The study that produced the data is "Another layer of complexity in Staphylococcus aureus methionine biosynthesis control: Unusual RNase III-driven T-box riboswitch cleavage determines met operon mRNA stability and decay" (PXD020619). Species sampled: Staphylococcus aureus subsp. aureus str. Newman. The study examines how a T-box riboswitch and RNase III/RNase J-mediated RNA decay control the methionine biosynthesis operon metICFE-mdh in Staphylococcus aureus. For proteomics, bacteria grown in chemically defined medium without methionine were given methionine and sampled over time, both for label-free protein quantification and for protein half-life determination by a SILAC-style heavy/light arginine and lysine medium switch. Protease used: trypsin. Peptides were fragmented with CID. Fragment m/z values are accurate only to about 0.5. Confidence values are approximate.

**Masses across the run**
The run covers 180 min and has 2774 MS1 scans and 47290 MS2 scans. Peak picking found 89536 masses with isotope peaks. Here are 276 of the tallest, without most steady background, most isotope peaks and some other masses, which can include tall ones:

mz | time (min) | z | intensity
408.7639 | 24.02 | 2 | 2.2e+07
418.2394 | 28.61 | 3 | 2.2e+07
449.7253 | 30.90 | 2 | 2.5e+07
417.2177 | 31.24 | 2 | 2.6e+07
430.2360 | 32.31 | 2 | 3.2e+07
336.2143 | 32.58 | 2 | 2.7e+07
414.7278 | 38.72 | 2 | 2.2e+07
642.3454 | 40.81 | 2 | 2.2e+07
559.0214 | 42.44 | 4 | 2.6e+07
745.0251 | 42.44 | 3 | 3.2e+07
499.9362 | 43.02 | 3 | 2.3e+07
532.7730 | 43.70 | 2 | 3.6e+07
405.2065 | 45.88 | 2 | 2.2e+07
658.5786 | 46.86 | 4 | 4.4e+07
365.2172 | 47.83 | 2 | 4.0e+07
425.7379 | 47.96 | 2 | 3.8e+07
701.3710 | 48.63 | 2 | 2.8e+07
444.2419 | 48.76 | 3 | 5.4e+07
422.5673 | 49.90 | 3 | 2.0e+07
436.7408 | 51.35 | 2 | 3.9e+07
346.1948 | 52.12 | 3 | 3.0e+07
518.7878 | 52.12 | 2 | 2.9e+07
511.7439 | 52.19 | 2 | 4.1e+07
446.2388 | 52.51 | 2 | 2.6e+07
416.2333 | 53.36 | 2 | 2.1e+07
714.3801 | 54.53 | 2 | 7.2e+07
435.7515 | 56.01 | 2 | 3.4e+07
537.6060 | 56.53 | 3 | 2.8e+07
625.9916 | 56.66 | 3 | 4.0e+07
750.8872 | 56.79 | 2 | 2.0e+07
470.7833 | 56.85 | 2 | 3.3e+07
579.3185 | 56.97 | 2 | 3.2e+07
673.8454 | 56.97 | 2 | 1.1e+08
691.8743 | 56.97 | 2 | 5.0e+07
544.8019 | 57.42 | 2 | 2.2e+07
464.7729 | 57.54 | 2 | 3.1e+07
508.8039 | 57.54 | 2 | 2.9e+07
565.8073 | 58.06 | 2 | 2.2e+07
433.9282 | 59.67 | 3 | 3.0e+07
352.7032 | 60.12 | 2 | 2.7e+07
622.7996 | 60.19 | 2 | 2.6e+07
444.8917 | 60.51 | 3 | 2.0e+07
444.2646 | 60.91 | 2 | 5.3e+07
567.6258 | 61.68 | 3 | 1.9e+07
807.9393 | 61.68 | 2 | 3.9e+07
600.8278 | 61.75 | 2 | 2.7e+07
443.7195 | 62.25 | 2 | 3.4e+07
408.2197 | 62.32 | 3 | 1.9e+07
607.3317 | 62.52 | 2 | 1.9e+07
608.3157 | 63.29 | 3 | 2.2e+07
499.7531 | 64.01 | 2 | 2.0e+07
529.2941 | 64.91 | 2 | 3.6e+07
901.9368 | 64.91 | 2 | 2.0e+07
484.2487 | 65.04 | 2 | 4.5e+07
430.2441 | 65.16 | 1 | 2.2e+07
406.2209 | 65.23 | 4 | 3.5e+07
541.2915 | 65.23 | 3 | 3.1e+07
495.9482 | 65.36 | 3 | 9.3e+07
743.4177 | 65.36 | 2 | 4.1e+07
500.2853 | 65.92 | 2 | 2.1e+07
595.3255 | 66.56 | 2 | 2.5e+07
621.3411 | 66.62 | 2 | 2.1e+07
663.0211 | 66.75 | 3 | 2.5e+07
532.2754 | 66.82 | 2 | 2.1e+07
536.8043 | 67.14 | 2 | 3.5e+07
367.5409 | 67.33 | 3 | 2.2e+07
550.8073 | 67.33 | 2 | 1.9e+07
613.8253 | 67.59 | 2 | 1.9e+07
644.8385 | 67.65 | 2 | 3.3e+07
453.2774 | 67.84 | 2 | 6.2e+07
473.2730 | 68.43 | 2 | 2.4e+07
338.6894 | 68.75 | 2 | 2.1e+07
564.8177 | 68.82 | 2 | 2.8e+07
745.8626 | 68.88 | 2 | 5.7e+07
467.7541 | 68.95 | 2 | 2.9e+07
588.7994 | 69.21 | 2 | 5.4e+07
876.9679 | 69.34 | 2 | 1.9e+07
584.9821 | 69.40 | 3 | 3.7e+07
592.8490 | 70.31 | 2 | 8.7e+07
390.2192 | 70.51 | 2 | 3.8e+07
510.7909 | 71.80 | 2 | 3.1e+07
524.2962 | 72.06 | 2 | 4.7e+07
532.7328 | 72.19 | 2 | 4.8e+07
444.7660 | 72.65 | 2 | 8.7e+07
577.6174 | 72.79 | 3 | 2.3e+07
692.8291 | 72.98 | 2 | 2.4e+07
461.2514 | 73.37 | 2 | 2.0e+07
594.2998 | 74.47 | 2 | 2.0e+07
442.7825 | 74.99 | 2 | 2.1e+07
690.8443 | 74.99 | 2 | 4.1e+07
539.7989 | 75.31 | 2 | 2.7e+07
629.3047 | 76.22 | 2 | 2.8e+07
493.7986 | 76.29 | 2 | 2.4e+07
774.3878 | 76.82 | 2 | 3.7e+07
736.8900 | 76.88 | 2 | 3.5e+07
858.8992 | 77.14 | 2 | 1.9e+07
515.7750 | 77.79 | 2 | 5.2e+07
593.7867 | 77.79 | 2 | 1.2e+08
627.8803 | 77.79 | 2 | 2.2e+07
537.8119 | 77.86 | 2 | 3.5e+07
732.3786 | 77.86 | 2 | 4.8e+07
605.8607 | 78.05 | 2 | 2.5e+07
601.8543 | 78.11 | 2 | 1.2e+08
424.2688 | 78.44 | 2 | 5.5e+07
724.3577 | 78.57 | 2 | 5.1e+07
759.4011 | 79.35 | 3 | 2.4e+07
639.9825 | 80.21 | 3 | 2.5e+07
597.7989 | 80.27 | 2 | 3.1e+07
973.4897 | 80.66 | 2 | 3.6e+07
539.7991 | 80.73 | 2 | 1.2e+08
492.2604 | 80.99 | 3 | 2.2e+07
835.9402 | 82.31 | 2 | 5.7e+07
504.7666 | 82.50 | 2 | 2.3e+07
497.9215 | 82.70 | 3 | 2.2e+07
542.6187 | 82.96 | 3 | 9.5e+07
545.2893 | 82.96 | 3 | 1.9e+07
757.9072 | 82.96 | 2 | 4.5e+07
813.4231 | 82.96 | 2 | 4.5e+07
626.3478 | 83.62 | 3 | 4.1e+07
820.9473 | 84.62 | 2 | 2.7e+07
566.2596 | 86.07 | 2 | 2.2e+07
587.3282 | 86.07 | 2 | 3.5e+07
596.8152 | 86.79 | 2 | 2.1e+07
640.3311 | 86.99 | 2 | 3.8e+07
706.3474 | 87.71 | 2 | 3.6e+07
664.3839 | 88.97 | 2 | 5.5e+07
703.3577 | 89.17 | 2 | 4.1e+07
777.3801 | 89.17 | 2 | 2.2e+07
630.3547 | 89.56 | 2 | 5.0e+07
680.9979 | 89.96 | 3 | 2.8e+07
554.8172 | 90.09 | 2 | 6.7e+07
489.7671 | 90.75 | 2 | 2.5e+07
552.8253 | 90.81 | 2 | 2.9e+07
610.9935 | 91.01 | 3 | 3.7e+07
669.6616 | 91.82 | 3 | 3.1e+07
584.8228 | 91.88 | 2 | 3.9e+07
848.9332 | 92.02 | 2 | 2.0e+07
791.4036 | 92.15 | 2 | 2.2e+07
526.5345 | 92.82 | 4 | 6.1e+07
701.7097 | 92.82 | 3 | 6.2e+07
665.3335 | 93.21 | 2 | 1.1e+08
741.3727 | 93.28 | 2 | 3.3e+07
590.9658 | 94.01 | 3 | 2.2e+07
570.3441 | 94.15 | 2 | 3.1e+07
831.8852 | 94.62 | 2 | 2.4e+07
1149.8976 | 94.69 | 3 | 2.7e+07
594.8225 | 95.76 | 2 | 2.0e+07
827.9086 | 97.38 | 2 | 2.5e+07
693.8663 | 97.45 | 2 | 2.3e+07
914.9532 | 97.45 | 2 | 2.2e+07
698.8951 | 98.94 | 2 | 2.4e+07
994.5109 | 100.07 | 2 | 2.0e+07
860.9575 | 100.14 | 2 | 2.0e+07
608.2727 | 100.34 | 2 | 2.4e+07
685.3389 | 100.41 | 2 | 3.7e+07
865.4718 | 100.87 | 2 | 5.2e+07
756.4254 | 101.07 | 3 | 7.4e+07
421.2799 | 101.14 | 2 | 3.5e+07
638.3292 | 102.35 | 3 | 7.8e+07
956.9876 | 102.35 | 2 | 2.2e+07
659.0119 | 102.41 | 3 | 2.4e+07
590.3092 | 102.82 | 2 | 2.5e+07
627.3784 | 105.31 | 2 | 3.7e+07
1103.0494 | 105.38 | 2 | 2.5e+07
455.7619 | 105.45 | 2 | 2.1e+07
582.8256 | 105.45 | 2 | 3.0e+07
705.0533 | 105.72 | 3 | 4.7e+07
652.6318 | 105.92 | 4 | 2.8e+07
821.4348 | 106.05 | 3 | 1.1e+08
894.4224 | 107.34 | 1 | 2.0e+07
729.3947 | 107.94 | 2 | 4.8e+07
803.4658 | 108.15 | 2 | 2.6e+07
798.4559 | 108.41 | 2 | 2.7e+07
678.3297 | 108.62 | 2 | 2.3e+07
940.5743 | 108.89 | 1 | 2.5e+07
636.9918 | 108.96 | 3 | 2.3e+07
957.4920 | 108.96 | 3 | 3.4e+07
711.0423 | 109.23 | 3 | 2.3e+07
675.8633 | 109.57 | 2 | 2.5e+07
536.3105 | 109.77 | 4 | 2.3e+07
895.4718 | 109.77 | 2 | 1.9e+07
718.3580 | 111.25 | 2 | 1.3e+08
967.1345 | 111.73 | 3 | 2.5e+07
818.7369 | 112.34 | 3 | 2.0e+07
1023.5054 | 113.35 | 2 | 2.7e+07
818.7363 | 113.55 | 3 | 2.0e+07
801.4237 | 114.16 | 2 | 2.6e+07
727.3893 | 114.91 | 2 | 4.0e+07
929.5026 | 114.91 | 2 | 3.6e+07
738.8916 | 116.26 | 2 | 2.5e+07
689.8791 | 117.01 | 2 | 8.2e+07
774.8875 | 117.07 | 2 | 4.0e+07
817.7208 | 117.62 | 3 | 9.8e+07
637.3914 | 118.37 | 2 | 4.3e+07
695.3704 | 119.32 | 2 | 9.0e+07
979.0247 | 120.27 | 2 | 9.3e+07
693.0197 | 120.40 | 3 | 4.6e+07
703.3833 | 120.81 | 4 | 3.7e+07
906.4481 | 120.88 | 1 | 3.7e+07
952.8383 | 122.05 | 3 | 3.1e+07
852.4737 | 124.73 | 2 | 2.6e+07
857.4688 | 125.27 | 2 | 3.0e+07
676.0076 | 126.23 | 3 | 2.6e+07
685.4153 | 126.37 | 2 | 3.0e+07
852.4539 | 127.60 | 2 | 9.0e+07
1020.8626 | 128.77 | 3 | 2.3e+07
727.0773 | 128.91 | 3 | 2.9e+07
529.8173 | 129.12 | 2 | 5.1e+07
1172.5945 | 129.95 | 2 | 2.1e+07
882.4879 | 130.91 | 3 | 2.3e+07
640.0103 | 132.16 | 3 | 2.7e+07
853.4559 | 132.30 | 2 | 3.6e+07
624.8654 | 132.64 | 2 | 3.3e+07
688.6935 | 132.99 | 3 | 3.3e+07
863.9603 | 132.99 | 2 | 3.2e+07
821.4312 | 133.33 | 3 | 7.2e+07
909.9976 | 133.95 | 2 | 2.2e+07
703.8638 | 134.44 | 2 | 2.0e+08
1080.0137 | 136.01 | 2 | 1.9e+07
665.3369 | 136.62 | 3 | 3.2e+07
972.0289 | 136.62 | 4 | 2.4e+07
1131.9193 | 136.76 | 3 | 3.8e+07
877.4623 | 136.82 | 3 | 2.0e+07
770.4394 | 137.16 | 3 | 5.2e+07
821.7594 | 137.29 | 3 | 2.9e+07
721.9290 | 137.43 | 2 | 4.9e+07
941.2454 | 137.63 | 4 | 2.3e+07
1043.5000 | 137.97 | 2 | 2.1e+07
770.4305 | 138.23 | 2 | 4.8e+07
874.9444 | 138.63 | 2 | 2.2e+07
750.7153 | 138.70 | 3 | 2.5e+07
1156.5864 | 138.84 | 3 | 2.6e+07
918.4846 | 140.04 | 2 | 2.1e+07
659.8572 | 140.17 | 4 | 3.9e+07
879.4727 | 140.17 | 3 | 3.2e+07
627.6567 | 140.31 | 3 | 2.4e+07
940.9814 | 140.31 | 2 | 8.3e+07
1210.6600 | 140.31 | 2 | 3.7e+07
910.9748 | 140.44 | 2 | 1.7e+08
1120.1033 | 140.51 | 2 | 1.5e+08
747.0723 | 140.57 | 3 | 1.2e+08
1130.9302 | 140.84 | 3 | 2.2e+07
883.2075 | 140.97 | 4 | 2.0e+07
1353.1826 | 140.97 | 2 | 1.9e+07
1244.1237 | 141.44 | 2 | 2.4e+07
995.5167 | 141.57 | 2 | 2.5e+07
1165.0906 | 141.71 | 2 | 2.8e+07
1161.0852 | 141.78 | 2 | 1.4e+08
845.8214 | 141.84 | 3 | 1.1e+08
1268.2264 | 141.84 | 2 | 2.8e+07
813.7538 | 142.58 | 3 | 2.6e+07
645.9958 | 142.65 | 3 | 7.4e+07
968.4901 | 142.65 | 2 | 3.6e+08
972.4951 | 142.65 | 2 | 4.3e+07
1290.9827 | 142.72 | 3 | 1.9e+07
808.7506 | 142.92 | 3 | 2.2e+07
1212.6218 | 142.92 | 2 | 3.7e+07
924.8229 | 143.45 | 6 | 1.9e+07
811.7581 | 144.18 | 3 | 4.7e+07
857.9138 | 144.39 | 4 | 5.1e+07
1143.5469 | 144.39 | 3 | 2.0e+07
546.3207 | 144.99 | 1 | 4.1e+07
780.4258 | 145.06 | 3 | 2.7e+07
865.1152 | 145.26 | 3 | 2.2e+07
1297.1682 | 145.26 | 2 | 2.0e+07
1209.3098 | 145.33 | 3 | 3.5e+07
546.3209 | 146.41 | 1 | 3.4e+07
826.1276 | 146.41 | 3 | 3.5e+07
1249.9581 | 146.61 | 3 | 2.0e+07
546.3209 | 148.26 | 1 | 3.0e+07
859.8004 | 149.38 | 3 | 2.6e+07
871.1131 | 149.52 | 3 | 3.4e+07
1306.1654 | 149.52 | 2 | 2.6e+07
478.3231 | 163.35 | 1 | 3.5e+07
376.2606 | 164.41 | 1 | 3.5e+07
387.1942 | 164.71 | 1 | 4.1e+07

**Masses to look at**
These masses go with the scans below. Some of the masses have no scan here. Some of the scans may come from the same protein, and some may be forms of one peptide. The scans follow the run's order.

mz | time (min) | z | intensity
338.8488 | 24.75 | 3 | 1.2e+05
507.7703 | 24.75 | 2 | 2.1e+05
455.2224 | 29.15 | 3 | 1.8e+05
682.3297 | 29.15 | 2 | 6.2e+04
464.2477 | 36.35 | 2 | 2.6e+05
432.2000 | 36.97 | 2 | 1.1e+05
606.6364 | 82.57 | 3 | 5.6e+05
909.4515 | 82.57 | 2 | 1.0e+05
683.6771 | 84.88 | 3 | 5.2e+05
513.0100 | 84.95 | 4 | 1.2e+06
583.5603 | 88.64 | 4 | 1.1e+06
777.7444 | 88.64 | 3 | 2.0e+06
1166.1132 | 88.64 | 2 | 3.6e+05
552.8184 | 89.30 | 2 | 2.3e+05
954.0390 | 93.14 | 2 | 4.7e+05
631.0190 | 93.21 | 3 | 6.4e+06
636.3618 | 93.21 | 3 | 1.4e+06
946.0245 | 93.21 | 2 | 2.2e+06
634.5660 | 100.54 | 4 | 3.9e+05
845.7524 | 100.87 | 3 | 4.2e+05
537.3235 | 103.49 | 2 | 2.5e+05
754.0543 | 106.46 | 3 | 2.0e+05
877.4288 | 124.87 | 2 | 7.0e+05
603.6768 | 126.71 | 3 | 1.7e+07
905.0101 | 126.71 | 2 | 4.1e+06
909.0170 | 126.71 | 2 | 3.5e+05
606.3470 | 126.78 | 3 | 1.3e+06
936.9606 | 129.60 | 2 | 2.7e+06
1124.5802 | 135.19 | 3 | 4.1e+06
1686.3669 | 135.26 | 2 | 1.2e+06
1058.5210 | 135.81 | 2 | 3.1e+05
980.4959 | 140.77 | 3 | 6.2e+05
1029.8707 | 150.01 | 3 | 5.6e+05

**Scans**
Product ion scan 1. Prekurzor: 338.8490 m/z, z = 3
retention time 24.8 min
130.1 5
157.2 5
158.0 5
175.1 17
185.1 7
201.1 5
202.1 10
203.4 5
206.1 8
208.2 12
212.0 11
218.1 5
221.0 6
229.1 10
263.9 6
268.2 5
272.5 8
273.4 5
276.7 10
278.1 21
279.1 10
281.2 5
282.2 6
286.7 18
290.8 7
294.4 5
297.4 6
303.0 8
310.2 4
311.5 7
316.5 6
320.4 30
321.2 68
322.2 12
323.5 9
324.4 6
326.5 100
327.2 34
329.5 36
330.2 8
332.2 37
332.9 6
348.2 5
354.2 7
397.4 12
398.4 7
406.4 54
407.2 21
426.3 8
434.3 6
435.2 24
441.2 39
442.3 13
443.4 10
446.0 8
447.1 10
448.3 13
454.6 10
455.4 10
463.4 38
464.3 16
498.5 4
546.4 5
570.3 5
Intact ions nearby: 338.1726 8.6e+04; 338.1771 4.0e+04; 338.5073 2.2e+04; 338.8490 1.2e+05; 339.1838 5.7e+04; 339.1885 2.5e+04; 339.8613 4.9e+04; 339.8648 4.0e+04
Leading candidate: SNK(+8)LESYR(+10)
Probability: 98%
From: DAHP synthetase-chorismate mutase (NWMN_1630, A0A0H3K927)
Annotated peaks: b2 202.1 | b3-NH3 321.2 | y2-H2O or y5-H2O 2+ 330.2 | y2 348.2 | y3 435.2

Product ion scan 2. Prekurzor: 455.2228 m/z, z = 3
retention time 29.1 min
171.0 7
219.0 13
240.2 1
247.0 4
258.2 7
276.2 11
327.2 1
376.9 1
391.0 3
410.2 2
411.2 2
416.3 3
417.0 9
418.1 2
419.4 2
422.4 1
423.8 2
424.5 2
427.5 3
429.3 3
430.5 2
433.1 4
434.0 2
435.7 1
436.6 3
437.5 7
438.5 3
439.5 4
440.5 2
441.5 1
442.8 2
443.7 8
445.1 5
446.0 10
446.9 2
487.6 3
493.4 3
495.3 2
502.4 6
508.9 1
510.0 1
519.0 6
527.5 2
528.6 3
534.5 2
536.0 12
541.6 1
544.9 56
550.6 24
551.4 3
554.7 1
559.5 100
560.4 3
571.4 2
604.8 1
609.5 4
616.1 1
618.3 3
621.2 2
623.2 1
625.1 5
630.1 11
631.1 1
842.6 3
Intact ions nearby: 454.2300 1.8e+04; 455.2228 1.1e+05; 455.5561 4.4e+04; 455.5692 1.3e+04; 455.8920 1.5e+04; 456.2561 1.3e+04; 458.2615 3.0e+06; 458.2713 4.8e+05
Leading candidate: DMNDQLKKDEK
Probability: 99%
From: Ribosome-recycling factor (frr, A6QGF9)
Annotated peaks: a2 219.0 | b2 247.0 | y2-H2O 258.2 | y2 276.2 | y10 3+ 417.0 | b9-H2O 2+ 536.0 | b9 2+ 544.9 | y9-H2O 2+ or y9-NH3 2+ 550.6 | y9 2+ 559.5 | b10 2+ 609.5 | y10 2+ 625.1

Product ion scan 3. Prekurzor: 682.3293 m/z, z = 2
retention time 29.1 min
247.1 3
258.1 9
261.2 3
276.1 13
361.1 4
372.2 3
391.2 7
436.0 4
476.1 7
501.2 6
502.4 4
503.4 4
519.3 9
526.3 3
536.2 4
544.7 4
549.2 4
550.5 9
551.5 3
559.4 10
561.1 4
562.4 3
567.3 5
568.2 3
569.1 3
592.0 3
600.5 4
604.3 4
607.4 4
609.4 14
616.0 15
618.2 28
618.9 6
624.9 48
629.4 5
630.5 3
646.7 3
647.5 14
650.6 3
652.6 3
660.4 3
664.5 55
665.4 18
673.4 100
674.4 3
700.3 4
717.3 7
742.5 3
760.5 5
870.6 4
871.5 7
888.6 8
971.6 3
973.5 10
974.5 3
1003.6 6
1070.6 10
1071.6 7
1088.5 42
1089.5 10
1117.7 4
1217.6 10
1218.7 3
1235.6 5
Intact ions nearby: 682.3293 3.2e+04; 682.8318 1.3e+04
The same neutral mass as scan 2, in a different charge state and at about the same time. The peaks in common include that scan's b2, b10 2+, y2, y9 2+ and y10 2+.
Leading candidate: DMNDQLKKDEK
Probability: 99%
From: Ribosome-recycling factor (frr, A6QGF9)
Annotated peaks: b2 247.1 | y2-H2O 258.1 | y2 276.1 | b3 361.1 | y3 391.2 | b4 476.1 | y4-H2O 501.2 | y4 519.3 | y9-H2O 2+ 550.5 | y9 2+ 559.4 | b5 604.3 | b10 2+ 609.4 | y10-H2O 2+ 616.0 | y10 2+ 624.9 | y5-H2O 629.4 | y5-H2O isotope 630.5 | y5 647.5 | precursor-H2O 2+ 673.4 | b6-NH3 700.3 | b6 717.3 | y6-H2O 742.5 | y6 760.5 | y7-H2O 870.6 | y7-NH3 871.5 | y7 888.6 | b8 973.5 | b8 isotope 974.5 | y8 1003.6 | b9-H2O 1070.6 | b9 1088.5 | b9 isotope 1089.5 | y9 1117.7 | b10 1217.6 | b10 isotope 1218.7

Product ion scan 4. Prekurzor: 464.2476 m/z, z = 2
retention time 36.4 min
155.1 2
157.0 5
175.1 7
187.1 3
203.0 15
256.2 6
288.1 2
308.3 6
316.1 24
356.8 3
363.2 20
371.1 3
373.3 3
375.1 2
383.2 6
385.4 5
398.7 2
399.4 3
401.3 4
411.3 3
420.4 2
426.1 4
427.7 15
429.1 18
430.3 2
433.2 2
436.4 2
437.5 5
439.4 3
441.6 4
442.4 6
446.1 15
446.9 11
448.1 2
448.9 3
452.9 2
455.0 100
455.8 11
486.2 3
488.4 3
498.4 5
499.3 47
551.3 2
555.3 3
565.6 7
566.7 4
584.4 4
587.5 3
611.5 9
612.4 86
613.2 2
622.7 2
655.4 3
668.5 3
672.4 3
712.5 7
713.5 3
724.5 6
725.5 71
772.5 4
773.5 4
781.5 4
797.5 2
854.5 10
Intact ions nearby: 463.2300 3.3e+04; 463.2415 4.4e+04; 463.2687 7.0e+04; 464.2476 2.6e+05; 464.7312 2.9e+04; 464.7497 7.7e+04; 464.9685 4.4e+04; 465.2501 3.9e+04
Leading candidate: SDIINETK(+8)
Probability: 99%
From: Ribosome-recycling factor (frr, A6QGF9)
Annotated peaks: y1 155.1 | a2 175.1 | b2 203.0 | y2 256.2 | a3 288.1 | b3 316.1 | y6 2+ 363.2 | y3 385.4 | b4-H2O 411.3 | b4 429.1 | precursor-H2O 2+ 455.0 | y4 499.3 | y5 612.4 | y5 isotope 613.2 | b6 672.4 | y6 725.5 | b7 773.5

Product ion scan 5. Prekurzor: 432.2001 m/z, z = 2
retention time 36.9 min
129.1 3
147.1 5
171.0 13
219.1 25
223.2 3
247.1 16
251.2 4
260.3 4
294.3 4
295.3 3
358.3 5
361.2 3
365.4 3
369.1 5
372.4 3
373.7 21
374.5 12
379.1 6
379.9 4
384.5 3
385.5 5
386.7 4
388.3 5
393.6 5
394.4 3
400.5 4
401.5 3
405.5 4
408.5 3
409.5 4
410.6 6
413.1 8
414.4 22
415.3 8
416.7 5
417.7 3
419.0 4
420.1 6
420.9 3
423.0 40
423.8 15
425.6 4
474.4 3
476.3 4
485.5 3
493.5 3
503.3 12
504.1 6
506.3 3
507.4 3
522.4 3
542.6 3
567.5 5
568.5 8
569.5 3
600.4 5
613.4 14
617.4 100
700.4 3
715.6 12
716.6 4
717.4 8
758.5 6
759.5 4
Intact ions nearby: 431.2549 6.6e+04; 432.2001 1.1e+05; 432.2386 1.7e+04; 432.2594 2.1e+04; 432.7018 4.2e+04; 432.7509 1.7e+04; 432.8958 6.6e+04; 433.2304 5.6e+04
Relative to scan 3, the neutral mass is about 500.26 Da lighter. Recurring here: scan 3's b2, b3, b4 and b6. Moved by the same mass: that scan's y5 to 147.1 (y1 here), y6 to 260.3 (y2 here), y7 to 388.3 (y3 here), y8 to 503.3 (y4 here), y9 to 617.4 (y5 here).
Leading candidate: DMNDQLK
Probability: 99%
From: Ribosome-recycling factor (frr, A6QGF9)
Annotated peaks: y1 147.1 | a2 219.1 | b2 247.1 | y2 260.3 | b3 361.2 | y3 388.3 | precursor-H2O 2+ 423.0 | b4 476.3 | y4 503.3 | y5 617.4 | b6 717.4

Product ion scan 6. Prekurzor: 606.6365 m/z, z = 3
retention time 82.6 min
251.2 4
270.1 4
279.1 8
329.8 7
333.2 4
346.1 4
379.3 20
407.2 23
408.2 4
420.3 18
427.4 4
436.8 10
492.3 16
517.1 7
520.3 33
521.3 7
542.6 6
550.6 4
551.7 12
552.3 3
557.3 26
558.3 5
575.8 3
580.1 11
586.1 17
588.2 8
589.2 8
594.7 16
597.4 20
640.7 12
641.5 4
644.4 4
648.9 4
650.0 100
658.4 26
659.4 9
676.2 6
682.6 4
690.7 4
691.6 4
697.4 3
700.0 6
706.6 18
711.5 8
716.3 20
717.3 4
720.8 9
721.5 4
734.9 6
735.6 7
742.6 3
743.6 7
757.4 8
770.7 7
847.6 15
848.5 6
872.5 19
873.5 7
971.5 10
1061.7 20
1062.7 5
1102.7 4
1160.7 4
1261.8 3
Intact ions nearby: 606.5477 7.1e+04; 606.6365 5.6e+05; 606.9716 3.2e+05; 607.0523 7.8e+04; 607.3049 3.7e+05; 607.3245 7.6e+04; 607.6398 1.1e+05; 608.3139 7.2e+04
Leading candidate: (pyro)-QGTHLPVMVDVTHSTGR
Probability: 99%
From: DAHP synthetase-chorismate mutase (NWMN_1630, A0A0H3K927)
Annotated peaks: b3 270.1 | y6 2+ 329.8 | y3 333.2 | y7 2+ or a4 379.3 | b4 407.2 | b4 isotope 408.2 | y4 420.3 | y8 2+ 436.8 | a5 492.3 | b5 520.3 | b5 isotope 521.3 | y10 2+ 551.7 | y5 557.3 | y5 isotope 558.3 | y12 2+ 650.0 | y6 658.4 | y6 isotope 659.4 | b13 2+ 700.0 | y13 2+ 706.6 | b7 716.3 | b7 isotope 717.3 | b14 2+ 743.6 | y7 757.4 | b8 847.6 | b8 isotope 848.5 | y8 872.5 | y8 isotope 873.5 | y9 971.5 | b10 1061.7 | b10 isotope 1062.7 | y10 1102.7 | b11 1160.7

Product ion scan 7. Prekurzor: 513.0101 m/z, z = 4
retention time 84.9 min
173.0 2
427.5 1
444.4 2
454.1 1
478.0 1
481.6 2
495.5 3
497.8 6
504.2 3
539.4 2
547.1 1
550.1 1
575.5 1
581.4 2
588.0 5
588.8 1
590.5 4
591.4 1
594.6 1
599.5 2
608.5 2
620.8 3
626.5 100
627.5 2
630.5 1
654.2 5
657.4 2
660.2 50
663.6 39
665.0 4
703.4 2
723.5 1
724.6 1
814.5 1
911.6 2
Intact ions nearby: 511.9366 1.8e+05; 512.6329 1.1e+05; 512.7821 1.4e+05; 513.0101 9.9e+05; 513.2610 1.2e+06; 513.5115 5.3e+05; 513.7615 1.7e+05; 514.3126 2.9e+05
Leading candidate: ATDNSIKEIDQMIADKEK
Probability: 99%
From: Ribosome-recycling factor (frr, A6QGF9)
Annotated peaks: y5 590.5 | y5 isotope 591.4 | b11-H2O 2+ 599.5 | b11 2+ 608.5 | y16 3+ 626.5 | y11 2+ or y17 3+ 660.2 | b12-H2O 2+ 665.0

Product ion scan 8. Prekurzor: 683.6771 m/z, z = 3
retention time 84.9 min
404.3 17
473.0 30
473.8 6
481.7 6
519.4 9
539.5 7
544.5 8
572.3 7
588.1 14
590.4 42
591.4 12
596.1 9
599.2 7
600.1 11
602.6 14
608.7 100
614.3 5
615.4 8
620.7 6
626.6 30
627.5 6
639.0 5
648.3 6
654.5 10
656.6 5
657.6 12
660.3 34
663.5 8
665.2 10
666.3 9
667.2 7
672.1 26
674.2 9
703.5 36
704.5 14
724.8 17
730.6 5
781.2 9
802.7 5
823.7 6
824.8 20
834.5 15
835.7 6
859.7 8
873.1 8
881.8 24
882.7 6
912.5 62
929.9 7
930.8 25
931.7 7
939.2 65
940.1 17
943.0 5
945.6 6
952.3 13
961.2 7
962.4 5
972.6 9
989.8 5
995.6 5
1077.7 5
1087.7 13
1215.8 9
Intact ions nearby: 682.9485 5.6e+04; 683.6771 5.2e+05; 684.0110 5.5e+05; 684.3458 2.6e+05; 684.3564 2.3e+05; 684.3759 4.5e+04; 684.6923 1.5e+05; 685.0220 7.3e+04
The same neutral mass as scan 7, at another charge and at about the same time. The peaks in common include that scan's b11 2+, y5 and y16 3+.
Leading candidate: ATDNSIKEIDQMIADKEK
Probability: 99%
From: Ribosome-recycling factor (frr, A6QGF9)
Annotated peaks: y3 404.3 | y4 519.4 | y9 2+ 539.5 | b10 2+ 544.5 | y15 3+ 588.1 | y5 590.4 | y5 isotope 591.4 | y10 2+ 596.1 | b11 2+ 608.7 | y16 3+ 626.6 | y11 2+ or y17 3+ 660.3 | b12 2+ 674.2 | y6 703.5 | y6 isotope 704.5 | y12 2+ 724.8 | y13 2+ 781.2 | b15 2+ 823.7 | y14 2+ 824.8 | y7 834.5 | y7 isotope 835.7 | y15 2+ 881.8 | y16 2+ 939.2 | y8-NH3 945.6 | b17 2+ 952.3 | b9 972.6 | y17 2+ 989.8 | y9 1077.7 | b10 1087.7

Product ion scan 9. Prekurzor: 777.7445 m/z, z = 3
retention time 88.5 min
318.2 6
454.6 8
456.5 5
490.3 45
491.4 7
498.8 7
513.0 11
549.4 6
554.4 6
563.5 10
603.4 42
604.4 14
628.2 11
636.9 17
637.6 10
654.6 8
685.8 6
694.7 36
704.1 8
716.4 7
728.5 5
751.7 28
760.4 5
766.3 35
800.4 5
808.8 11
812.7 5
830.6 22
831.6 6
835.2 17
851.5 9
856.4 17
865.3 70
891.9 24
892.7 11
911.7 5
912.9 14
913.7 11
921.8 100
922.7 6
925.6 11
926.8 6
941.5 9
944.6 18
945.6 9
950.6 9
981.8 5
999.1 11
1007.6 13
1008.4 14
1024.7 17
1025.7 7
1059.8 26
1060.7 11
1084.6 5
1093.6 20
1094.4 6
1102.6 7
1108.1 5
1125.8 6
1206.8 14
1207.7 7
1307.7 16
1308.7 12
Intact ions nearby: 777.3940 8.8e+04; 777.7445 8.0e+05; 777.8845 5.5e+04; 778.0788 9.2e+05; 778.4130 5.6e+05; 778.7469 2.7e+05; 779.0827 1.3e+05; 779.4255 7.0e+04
Leading candidate: KLKPEDTIVTFDNGGIIGDGNK
Probability: 99%
From: DAHP synthetase-chorismate mutase (NWMN_1630, A0A0H3K927)
Annotated peaks: y3 318.2 | y5 490.3 | y5 isotope 491.4 | b9 2+ 513.0 | b10 2+ 563.5 | y6 603.4 | y6 isotope 604.4 | b11 2+ 636.9 | y13 2+ 654.6 | b12 2+ 694.7 | y14 2+ 704.1 | y7 716.4 | b13 2+ or y15-H2O 2+ 751.7 | y15 2+ 760.4 | b15 2+ 808.8 | y9 830.6 | y9 isotope 831.6 | b16 2+ 865.3 | b17 2+ 921.8 | b8 925.6 | b8 isotope 926.8 | y10 944.6 | y10 isotope 945.6 | y19 2+ 981.8 | b19 2+ or b9-NH3 1007.6 | b9 1024.7 | b9 isotope 1025.7 | y11 1059.8 | y11 isotope 1060.7 | b10 1125.8 | y12 1206.8 | y12 isotope 1207.7 | y13 1307.7 | y13 isotope 1308.7

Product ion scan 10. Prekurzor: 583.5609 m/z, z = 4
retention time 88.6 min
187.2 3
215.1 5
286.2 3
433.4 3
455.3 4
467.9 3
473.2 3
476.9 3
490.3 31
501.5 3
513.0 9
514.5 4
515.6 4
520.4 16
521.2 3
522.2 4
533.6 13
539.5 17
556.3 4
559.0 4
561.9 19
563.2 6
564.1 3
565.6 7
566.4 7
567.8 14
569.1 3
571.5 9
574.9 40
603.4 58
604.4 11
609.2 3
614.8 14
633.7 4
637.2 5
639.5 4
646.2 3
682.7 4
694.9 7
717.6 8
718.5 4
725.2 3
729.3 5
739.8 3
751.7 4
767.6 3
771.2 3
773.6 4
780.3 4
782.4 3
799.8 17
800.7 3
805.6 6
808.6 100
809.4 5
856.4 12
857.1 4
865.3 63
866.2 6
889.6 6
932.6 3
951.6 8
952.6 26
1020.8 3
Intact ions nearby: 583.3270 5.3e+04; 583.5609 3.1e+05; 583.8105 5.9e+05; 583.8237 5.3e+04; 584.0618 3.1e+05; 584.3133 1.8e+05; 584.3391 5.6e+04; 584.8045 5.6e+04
Same neutral mass as scan 9, in a different charge state and at about the same time. Shared peaks include scan 9's b9 2+, b15 2+, b16 2+, y5 and y6.
Leading candidate: KLKPEDTIVTFDNGGIIGDGNK
Probability: 99%
From: DAHP synthetase-chorismate mutase (NWMN_1630, A0A0H3K927)
Annotated peaks: y5 490.3 | b9 2+ 513.0 | b14 3+ 520.4 | b15 3+ 539.5 | y6 603.4 | y6 isotope 604.4 | b17 3+ 614.8 | b15-H2O 2+ or b15-NH3 2+ 799.8 | b15 2+ 808.6 | b16-NH3 2+ or b16-H2O 2+ 856.4 | b16 2+ 865.3

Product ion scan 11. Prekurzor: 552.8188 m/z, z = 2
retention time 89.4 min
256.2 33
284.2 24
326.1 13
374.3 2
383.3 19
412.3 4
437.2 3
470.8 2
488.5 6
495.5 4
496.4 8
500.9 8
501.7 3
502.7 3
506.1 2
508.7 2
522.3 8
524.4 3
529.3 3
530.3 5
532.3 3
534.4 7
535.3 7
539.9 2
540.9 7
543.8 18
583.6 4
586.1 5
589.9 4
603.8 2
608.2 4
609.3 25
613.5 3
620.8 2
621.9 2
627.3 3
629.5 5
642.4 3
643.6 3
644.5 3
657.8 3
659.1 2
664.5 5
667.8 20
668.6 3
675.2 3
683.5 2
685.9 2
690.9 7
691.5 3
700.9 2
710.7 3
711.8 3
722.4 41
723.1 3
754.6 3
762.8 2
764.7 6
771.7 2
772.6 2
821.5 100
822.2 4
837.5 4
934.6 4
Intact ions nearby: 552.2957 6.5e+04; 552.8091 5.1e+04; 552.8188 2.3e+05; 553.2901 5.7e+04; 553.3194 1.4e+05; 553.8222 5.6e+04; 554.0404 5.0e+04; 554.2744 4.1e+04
Leading candidate: (cam)-LLVISPYDK
Probability: 85%
From: Ribosome-recycling factor (frr, A6QGF9)
Annotated peaks: a2 256.2 | b2 284.2 | b3 383.3 | b4 496.4 | y4 522.3 | precursor-H2O 2+ 543.8 | y5 609.3 | y6 722.4 | y7 821.5 | y8 934.6

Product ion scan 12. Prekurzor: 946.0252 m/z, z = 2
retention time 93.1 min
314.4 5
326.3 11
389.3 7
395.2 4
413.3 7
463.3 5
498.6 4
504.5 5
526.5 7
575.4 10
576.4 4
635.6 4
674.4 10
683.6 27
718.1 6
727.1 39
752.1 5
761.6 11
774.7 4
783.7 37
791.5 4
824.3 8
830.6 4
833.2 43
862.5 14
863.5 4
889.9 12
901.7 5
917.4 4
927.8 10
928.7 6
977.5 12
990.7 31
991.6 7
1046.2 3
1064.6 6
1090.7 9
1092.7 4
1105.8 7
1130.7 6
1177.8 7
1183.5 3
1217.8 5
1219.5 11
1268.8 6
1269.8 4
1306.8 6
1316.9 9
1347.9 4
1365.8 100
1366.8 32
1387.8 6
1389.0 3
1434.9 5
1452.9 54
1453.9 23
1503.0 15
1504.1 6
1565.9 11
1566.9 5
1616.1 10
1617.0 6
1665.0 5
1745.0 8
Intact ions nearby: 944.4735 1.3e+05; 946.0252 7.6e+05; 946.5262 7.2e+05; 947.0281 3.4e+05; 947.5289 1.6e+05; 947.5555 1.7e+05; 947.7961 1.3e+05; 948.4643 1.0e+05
Leading candidate: LLVISPYDKTSVADIEK
Probability: 99%
From: Ribosome-recycling factor (frr, A6QGF9)
Annotated peaks: b3 326.3 | y3 389.3 | a5 498.6 | y4 504.5 | b5 526.5 | y5 575.4 | y5 isotope 576.4 | y6 674.4 | y12 2+ 683.6 | y13-H2O 2+ 718.1 | y13 2+ 727.1 | y7 761.6 | y14-H2O 2+ 774.7 | y14 2+ 783.7 | y15-H2O 2+ 824.3 | y15 2+ 833.2 | y8 862.5 | y8 isotope 863.5 | y16 2+ 889.9 | b8 901.7 | y9 990.7 | y9 isotope 991.6 | y10 1105.8 | b10 1130.7 | b11 1217.8 | y11 1268.8 | y11 isotope 1269.8 | b12 1316.9 | y12-H2O 1347.9 | y12 1365.8 | y12 isotope 1366.8 | b13 1387.8 | b13 isotope 1389.0 | y13-H2O 1434.9 | y13 1452.9 | y13 isotope 1453.9 | b14 1503.0 | b14 isotope 1504.1 | y14 1565.9 | y14 isotope 1566.9 | b15 1616.1 | b15 isotope 1617.0 | y15 1665.0 | b16 1745.0

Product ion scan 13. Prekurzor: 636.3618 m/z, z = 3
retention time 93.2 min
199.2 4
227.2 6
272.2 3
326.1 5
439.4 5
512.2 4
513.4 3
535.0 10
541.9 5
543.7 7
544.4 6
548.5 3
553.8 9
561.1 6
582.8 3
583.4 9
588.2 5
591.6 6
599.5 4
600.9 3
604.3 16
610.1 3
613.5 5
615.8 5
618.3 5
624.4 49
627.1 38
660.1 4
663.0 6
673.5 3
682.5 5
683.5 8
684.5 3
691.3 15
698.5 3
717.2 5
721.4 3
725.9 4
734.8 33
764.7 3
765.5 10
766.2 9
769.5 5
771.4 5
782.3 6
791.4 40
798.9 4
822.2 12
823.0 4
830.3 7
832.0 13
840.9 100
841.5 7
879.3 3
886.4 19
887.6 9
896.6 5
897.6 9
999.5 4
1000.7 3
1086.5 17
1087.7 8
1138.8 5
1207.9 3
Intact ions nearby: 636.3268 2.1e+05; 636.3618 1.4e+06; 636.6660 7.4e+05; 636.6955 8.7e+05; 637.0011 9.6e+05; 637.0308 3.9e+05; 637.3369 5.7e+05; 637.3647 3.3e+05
Compared with scan 12, the neutral mass is about 16.03 Da heavier. The peaks in common include scan 12's b3. Shifted by that mass, divided by the ion's charge: scan 12's y12 2+ to 691.3, y13 2+ to 734.8, y14 2+ to 791.4, y15 2+ to 840.9, y16 2+ to 897.6.
Leading candidate: LLVISPYDK(+8)TSVADIEK(+8)
Probability: 99%
From: Ribosome-recycling factor (frr, A6QGF9)
Annotated peaks: b2 227.2 | b3 326.1 | b4 439.4 | y4 512.2 | y5 583.4 | b11-H2O 2+ 604.3 | b11 2+ 613.5 | b12 2+ 663.0 | y12 2+ 691.3 | b13 2+ 698.5 | y13 2+ 734.8 | y7 769.5 | y14 2+ 791.4 | y15-H2O 2+ 832.0 | y15 2+ 840.9 | y16 2+ 897.6 | b10 1138.8

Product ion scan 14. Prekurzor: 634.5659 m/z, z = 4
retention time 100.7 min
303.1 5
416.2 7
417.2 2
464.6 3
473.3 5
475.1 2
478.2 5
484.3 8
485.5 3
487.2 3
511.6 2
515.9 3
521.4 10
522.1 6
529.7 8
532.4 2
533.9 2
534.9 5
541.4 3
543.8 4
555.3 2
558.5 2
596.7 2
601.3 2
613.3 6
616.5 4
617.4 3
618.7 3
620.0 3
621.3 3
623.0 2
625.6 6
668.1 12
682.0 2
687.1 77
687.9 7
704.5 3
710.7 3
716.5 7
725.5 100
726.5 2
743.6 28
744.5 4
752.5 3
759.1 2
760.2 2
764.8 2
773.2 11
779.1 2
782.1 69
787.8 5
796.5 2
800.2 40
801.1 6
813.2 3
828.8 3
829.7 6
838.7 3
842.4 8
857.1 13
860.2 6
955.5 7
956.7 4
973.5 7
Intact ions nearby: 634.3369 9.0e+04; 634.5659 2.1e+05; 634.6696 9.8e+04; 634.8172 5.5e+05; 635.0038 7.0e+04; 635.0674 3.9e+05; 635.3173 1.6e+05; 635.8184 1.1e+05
Leading candidate: EKEMLNDLIDSNKGPFNDNTIK
Probability: 99%
From: DAHP synthetase-chorismate mutase (NWMN_1630, A0A0H3K927)
Annotated peaks: y13 3+ 484.3 | b5-H2O 613.3 | y12 2+ 668.1 | y13 2+ 725.5 | y14-H2O 2+ 773.2 | y14 2+ 782.1

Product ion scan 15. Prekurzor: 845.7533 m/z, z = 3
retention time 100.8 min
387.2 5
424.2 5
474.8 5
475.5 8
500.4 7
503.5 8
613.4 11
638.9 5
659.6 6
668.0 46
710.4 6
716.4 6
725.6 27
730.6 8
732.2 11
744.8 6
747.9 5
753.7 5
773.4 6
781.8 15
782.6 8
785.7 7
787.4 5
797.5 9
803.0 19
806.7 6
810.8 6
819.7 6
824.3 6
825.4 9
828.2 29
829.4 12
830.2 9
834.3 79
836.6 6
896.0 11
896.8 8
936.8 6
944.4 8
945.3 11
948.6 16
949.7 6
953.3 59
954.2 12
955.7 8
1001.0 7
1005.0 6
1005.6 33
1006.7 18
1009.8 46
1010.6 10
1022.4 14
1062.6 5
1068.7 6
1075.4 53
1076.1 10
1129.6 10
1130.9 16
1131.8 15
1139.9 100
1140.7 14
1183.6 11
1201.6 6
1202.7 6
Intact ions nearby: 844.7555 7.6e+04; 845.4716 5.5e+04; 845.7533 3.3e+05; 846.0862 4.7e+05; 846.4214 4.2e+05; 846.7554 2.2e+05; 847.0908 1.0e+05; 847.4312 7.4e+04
Same neutral mass as scan 14, at another charge and at about the same time. Recurring here: that scan's y12 2+, y13 2+ and y14 2+.
Leading candidate: EKEMLNDLIDSNKGPFNDNTIK
Probability: 99%
From: DAHP synthetase-chorismate mutase (NWMN_1630, A0A0H3K927)
Annotated peaks: b3 387.2 | y8 2+ 474.8 | y9 2+ 503.5 | b5-H2O 613.4 | y12 2+ 668.0 | y13 2+ 725.6 | y14 2+ 781.8 | y21 3+ 803.0 | y16 2+ 896.0 | y8 948.6 | y8 isotope 949.7 | y17 2+ 953.3 | y9 1005.6 | y9 isotope 1006.7 | y18 2+ 1009.8 | y19 2+ 1075.4 | b20-H2O 2+ 1129.6 | y20 2+ 1139.9 | b10-H2O 1183.6 | b10 1201.6 | b10 isotope 1202.7

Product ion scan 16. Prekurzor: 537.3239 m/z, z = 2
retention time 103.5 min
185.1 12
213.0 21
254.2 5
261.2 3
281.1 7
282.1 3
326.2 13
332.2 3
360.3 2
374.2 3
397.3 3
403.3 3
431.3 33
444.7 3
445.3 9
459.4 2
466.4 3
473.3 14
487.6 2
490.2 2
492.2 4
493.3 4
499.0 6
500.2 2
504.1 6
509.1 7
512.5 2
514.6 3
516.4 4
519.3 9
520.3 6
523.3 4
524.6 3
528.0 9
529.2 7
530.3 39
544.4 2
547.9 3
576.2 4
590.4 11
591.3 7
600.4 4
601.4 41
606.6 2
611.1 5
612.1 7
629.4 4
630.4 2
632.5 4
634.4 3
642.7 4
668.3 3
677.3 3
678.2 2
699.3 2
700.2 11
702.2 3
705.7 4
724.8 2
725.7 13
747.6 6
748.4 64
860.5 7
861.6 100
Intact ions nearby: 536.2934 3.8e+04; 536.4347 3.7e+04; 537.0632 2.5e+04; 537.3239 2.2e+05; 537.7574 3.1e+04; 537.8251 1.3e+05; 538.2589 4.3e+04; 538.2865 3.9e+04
Leading candidate: VILFAPTFR(+10)
Probability: 99%
From: Uncharacterized protein (NWMN_0191, A0A0H3K6H8)
Annotated peaks: y1 185.1 | b2 213.0 | b3 326.2 | y2 332.2 | y7 2+ 431.3 | a4 445.3 | b4 473.3 | a5 516.4 | precursor-H2O 2+ 528.0 | y4 530.3 | b5 544.4 | y5 601.4 | y6 748.4 | y7 861.6

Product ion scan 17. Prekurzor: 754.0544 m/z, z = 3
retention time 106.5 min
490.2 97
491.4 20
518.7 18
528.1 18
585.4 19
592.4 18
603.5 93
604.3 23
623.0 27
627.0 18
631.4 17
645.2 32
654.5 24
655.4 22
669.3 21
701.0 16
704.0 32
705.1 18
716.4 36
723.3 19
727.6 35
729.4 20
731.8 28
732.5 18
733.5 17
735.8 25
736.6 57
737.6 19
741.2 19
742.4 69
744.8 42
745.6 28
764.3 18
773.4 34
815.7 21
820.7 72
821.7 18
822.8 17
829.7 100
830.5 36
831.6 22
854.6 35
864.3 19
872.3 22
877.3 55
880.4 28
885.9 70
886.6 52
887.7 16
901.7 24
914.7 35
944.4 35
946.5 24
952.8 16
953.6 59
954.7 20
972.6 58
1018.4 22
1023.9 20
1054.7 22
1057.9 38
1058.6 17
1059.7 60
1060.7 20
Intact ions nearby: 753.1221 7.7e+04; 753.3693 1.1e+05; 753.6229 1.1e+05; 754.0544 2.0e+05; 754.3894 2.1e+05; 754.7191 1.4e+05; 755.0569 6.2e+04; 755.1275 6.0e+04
Against scan 9, this peptide measures about 71.07 Da lighter. Recurring here: scan 9's y5, y6, y7, y10, y11, y13 2+ and y14 2+. Moved by the same mass, divided by the ion's charge: scan 9's b8 to 854.6 (b7 here), b9 to 953.6 (b8 here), b10 to 1054.7 (b9 here), b10 2+ to 528.1 (b9 2+ here), b16 2+ to 829.7 (b15 2+ here).
Leading candidate: (cam)-LKPEDTIVTFDNGGIIGDGNK
Probability: 60%
Other possibilities: LKPED(cam)TIVTFDNGGIIGDGNK (confidence 5%)
The site of the modification is ambiguous.
From: DAHP synthetase-chorismate mutase (NWMN_1630, A0A0H3K927), if the peptide is right
Annotated peaks (best match): y5 490.2 | y5 isotope 491.4 | b9 2+ 528.1 | y6 603.5 | y6 isotope 604.3 | y13 2+ 654.5 | y14 2+ 704.0 | y7 716.4 | b13 2+ 744.8 | y8 773.4 | b15 2+ 829.7 | b7 854.6 | b16 2+ 885.9 | b17 2+ 914.7 | y10 944.4 | b8 953.6 | b8 isotope 954.7 | b9 1054.7 | b20 2+ 1057.9 | y11 1059.7 | y11 isotope 1060.7

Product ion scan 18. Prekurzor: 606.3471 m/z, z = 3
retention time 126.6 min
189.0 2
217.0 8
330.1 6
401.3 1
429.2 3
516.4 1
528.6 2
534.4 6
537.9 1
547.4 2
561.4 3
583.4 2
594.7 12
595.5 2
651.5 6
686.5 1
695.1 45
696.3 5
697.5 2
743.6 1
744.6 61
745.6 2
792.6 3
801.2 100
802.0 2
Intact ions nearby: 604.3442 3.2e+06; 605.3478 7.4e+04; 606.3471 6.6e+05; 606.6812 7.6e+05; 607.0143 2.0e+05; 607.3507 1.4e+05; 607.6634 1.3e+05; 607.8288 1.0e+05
Leading candidate: SEIVSLNHQILDLLSK(+8)
Probability: 99%
From: DAHP synthetase-chorismate mutase (NWMN_1630, A0A0H3K927)
Annotated peaks: a2 189.0 | b2 217.0 | b3 330.1 | b4 429.2 | y14 3+ 534.4 | b10 2+ 561.4 | y10 2+ 594.7 | y11 2+ 651.5 | y12 2+ 695.1 | y13 2+ 744.6 | y14 2+ 801.2

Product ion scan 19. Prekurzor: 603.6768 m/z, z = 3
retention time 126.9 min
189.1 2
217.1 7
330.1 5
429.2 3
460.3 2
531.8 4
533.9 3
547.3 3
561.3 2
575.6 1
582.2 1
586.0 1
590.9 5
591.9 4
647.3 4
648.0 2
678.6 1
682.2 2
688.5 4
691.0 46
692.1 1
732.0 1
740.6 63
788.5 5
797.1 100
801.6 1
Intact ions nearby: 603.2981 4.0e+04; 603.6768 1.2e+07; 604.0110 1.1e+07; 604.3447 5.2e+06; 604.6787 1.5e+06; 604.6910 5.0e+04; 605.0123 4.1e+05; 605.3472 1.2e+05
Relative to scan 18, this peptide measures about 8.01 Da lighter. The peaks in common include scan 18's b4 and b10 2+. Shifted by that mass, divided by the ion's charge: that scan's y10 2+ to 590.9, y11 2+ to 647.3, y12 2+ to 691.0, y13 2+ to 740.6, y14 2+ to 797.1.
Leading candidate: SEIVSLNHQILDLLSK
Probability: 99%
From: DAHP synthetase-chorismate mutase (NWMN_1630, A0A0H3K927)
Annotated peaks: b4 429.2 | y4 460.3 | y14 3+ 531.8 | y9 2+ 533.9 | b10 2+ 561.3 | y10 2+ 590.9 | y11 2+ 647.3 | y6 688.5 | y12 2+ 691.0 | y13 2+ 740.6 | y14 2+ 797.1

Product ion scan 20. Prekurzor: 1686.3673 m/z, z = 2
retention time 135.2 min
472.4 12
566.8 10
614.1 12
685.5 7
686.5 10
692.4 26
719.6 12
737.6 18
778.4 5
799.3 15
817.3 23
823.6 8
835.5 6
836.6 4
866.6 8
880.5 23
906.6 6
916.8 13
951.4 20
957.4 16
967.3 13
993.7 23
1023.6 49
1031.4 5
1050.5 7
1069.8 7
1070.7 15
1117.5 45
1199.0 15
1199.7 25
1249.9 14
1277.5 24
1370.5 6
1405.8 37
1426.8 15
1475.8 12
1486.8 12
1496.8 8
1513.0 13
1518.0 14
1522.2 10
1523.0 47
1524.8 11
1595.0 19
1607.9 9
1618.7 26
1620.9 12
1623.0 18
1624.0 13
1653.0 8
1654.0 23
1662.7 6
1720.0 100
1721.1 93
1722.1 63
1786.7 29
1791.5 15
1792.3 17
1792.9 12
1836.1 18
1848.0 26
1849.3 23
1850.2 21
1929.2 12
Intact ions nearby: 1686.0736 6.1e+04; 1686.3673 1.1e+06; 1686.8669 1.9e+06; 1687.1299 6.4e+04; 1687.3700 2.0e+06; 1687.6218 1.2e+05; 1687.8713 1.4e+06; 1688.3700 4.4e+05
Leading candidate: ANSNLLNGVTVDYYGAPTPVQQLASINVPEAR
Probability: 90%
From: Ribosome-recycling factor (frr, A6QGF9)
Annotated peaks: y4 472.4 | y6 685.5 | b9-NH3 866.6 | b10-NH3 967.3 | y10 1069.8 | a14 1496.8 | b14 1524.8 | y15 1623.0 | y15 isotope 1624.0 | b16 1653.0 | y16 1720.0 | y16 isotope 1721.1 | y18 1848.0

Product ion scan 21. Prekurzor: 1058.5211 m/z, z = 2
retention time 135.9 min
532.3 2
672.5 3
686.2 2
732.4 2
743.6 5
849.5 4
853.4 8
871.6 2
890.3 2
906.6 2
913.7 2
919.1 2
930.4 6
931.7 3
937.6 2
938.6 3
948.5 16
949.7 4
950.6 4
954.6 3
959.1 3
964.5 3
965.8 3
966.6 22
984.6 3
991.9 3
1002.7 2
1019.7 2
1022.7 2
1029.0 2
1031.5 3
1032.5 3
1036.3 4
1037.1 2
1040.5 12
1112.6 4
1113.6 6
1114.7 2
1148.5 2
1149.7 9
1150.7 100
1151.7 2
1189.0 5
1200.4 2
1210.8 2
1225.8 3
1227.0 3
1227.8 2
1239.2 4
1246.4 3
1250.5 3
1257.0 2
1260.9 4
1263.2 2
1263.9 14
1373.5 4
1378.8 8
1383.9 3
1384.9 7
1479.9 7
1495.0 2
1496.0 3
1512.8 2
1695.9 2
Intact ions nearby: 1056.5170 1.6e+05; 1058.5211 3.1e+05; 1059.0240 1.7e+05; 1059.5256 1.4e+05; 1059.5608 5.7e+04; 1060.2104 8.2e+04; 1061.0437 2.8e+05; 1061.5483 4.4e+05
Leading candidate: AYVSSETDIPFYAEAFGIK(+8)
Probability: 99%
From: Uncharacterized protein (NWMN_0191, A0A0H3K6H8)
Annotated peaks: y6 672.5 | y7 743.6 | b8 853.4 | y8 906.6 | a9 938.6 | b9-H2O 948.5 | b9 966.6 | y10 1150.7 | y10 isotope 1151.7 | b11 1210.8 | y11 1263.9 | y12 1378.8 | y13 1479.9 | y15 1695.9

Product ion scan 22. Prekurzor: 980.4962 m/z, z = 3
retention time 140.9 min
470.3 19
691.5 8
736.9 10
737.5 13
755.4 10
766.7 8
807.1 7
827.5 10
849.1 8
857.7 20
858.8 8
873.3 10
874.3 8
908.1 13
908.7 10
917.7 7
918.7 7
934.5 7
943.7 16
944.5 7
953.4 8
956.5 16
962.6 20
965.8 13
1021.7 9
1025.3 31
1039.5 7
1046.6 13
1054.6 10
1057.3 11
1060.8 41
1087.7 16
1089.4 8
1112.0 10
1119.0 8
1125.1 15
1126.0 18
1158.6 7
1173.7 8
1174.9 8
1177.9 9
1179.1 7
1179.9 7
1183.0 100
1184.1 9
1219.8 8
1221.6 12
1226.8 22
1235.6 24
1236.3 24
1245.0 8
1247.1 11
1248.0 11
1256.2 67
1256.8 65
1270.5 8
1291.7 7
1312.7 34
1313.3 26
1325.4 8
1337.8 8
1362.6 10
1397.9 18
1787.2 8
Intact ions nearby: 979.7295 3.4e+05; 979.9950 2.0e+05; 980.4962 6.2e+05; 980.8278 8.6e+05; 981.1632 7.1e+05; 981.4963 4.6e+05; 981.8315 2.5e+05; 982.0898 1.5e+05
Leading candidate: TDVLFDEAYATQIKQEMEDELPIIK
Probability: 99%
From: Uncharacterized protein (NWMN_0191, A0A0H3K6H8)
Annotated peaks: y4 470.3 | b6 691.5 | y12 2+ 736.9 | y7 827.5 | y14 2+ 857.7 | b8-H2O 873.3 | y15 2+ 908.1 | y16-H2O 2+ 934.5 | y16 2+ 943.7 | y8 956.5 | y17 2+ 1025.3 | b9 1054.6 | b18 2+ 1057.3 | y18 2+ 1060.8 | y9 1087.7 | y19 2+ 1125.1 | y20-H2O 2+ 1173.7 | y20 2+ 1183.0 | b21-H2O 2+ or b11 1226.8 | b21 2+ 1235.6 | y21-H2O 2+ 1247.1 | y21 2+ 1256.2 | y22 2+ 1312.7 | y23 2+ 1362.6

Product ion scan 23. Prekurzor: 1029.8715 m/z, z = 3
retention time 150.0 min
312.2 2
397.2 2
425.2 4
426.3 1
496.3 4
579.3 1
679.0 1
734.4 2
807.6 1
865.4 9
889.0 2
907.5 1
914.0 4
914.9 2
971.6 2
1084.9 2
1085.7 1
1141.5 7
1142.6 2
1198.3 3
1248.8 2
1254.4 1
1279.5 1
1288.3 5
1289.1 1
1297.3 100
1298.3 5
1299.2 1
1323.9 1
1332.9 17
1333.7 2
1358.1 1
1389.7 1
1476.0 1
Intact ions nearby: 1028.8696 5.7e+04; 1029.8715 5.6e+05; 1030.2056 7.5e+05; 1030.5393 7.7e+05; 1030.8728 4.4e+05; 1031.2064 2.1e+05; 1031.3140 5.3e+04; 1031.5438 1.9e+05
Leading candidate: no reliable match

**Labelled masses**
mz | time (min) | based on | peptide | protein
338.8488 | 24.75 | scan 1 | SNK(+8)LESYR(+10) | DAHP synthetase-chorismate mutase (A0A0H3K927)
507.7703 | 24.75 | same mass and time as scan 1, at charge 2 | SNK(+8)LESYR(+10) | DAHP synthetase-chorismate mutase (A0A0H3K927)
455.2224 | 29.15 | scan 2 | DMNDQLKKDEK | frr
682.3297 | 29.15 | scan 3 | DMNDQLKKDEK | frr
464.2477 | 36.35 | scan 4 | SDIINETK(+8) | frr
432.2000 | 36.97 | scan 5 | DMNDQLK | frr
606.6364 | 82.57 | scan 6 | (pyro)-QGTHLPVMVDVTHSTGR | DAHP synthetase-chorismate mutase (A0A0H3K927)
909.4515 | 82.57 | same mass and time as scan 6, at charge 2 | (pyro)-QGTHLPVMVDVTHSTGR | DAHP synthetase-chorismate mutase (A0A0H3K927)
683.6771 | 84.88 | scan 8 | ATDNSIKEIDQMIADKEK | frr
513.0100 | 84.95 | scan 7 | ATDNSIKEIDQMIADKEK | frr
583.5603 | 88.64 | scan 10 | KLKPEDTIVTFDNGGIIGDGNK | DAHP synthetase-chorismate mutase (A0A0H3K927)
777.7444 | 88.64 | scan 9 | KLKPEDTIVTFDNGGIIGDGNK | DAHP synthetase-chorismate mutase (A0A0H3K927)
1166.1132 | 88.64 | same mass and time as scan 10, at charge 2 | KLKPEDTIVTFDNGGIIGDGNK | DAHP synthetase-chorismate mutase (A0A0H3K927)
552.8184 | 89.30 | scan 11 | (cam)-LLVISPYDK | frr
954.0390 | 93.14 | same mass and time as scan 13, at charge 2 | LLVISPYDK(+8)TSVADIEK(+8) | frr
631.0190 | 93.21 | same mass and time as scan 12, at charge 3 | LLVISPYDKTSVADIEK | frr
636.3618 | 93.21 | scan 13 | LLVISPYDK(+8)TSVADIEK(+8) | frr
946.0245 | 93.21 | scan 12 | LLVISPYDKTSVADIEK | frr
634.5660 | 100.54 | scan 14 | EKEMLNDLIDSNKGPFNDNTIK | DAHP synthetase-chorismate mutase (A0A0H3K927)
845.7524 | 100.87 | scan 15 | EKEMLNDLIDSNKGPFNDNTIK | DAHP synthetase-chorismate mutase (A0A0H3K927)
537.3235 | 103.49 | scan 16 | VILFAPTFR(+10) | Uncharacterized protein (A0A0H3K6H8)
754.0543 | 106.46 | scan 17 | (cam)-LKPEDTIVTFDNGGIIGDGNK (uncertain) | DAHP synthetase-chorismate mutase (A0A0H3K927), if the peptide is right
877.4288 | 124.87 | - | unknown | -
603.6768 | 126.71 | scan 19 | SEIVSLNHQILDLLSK | DAHP synthetase-chorismate mutase (A0A0H3K927)
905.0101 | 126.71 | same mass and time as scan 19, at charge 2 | SEIVSLNHQILDLLSK | DAHP synthetase-chorismate mutase (A0A0H3K927)
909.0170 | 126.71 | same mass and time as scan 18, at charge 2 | SEIVSLNHQILDLLSK(+8) | DAHP synthetase-chorismate mutase (A0A0H3K927)
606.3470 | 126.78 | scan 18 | SEIVSLNHQILDLLSK(+8) | DAHP synthetase-chorismate mutase (A0A0H3K927)
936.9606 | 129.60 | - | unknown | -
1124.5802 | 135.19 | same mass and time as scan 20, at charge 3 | ANSNLLNGVTVDYYGAPTPVQQLASINVPEAR | frr
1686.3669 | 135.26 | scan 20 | ANSNLLNGVTVDYYGAPTPVQQLASINVPEAR | frr
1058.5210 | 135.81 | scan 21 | AYVSSETDIPFYAEAFGIK(+8) | Uncharacterized protein (A0A0H3K6H8)
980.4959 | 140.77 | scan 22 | TDVLFDEAYATQIKQEMEDELPIIK | Uncharacterized protein (A0A0H3K6H8)
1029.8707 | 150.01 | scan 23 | unknown | -

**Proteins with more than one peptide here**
- Scans 1, 6, 9, 10, 14, 15, 18 and 19: 5 peptides of DAHP synthetase-chorismate mutase (NWMN_1630, A0A0H3K927). These scans cover residues 2-25, 50-71, 98-119 and 284-300 of its 363 residues. Scan 17 may belong here too.
- Scans 2, 3, 4, 5, 7, 8, 11, 12, 13 and 20: 7 peptides of Ribosome-recycling factor (frr, A6QGF9). These scans cover residues 2-9, 31-79, 133-143 and 162-179 of its 184 residues.
- Scans 16, 21 and 22: 3 peptides of Uncharacterized protein (NWMN_0191, A0A0H3K6H8). These scans cover residues 332-350, 362-386 and 390-398 of its 562 residues.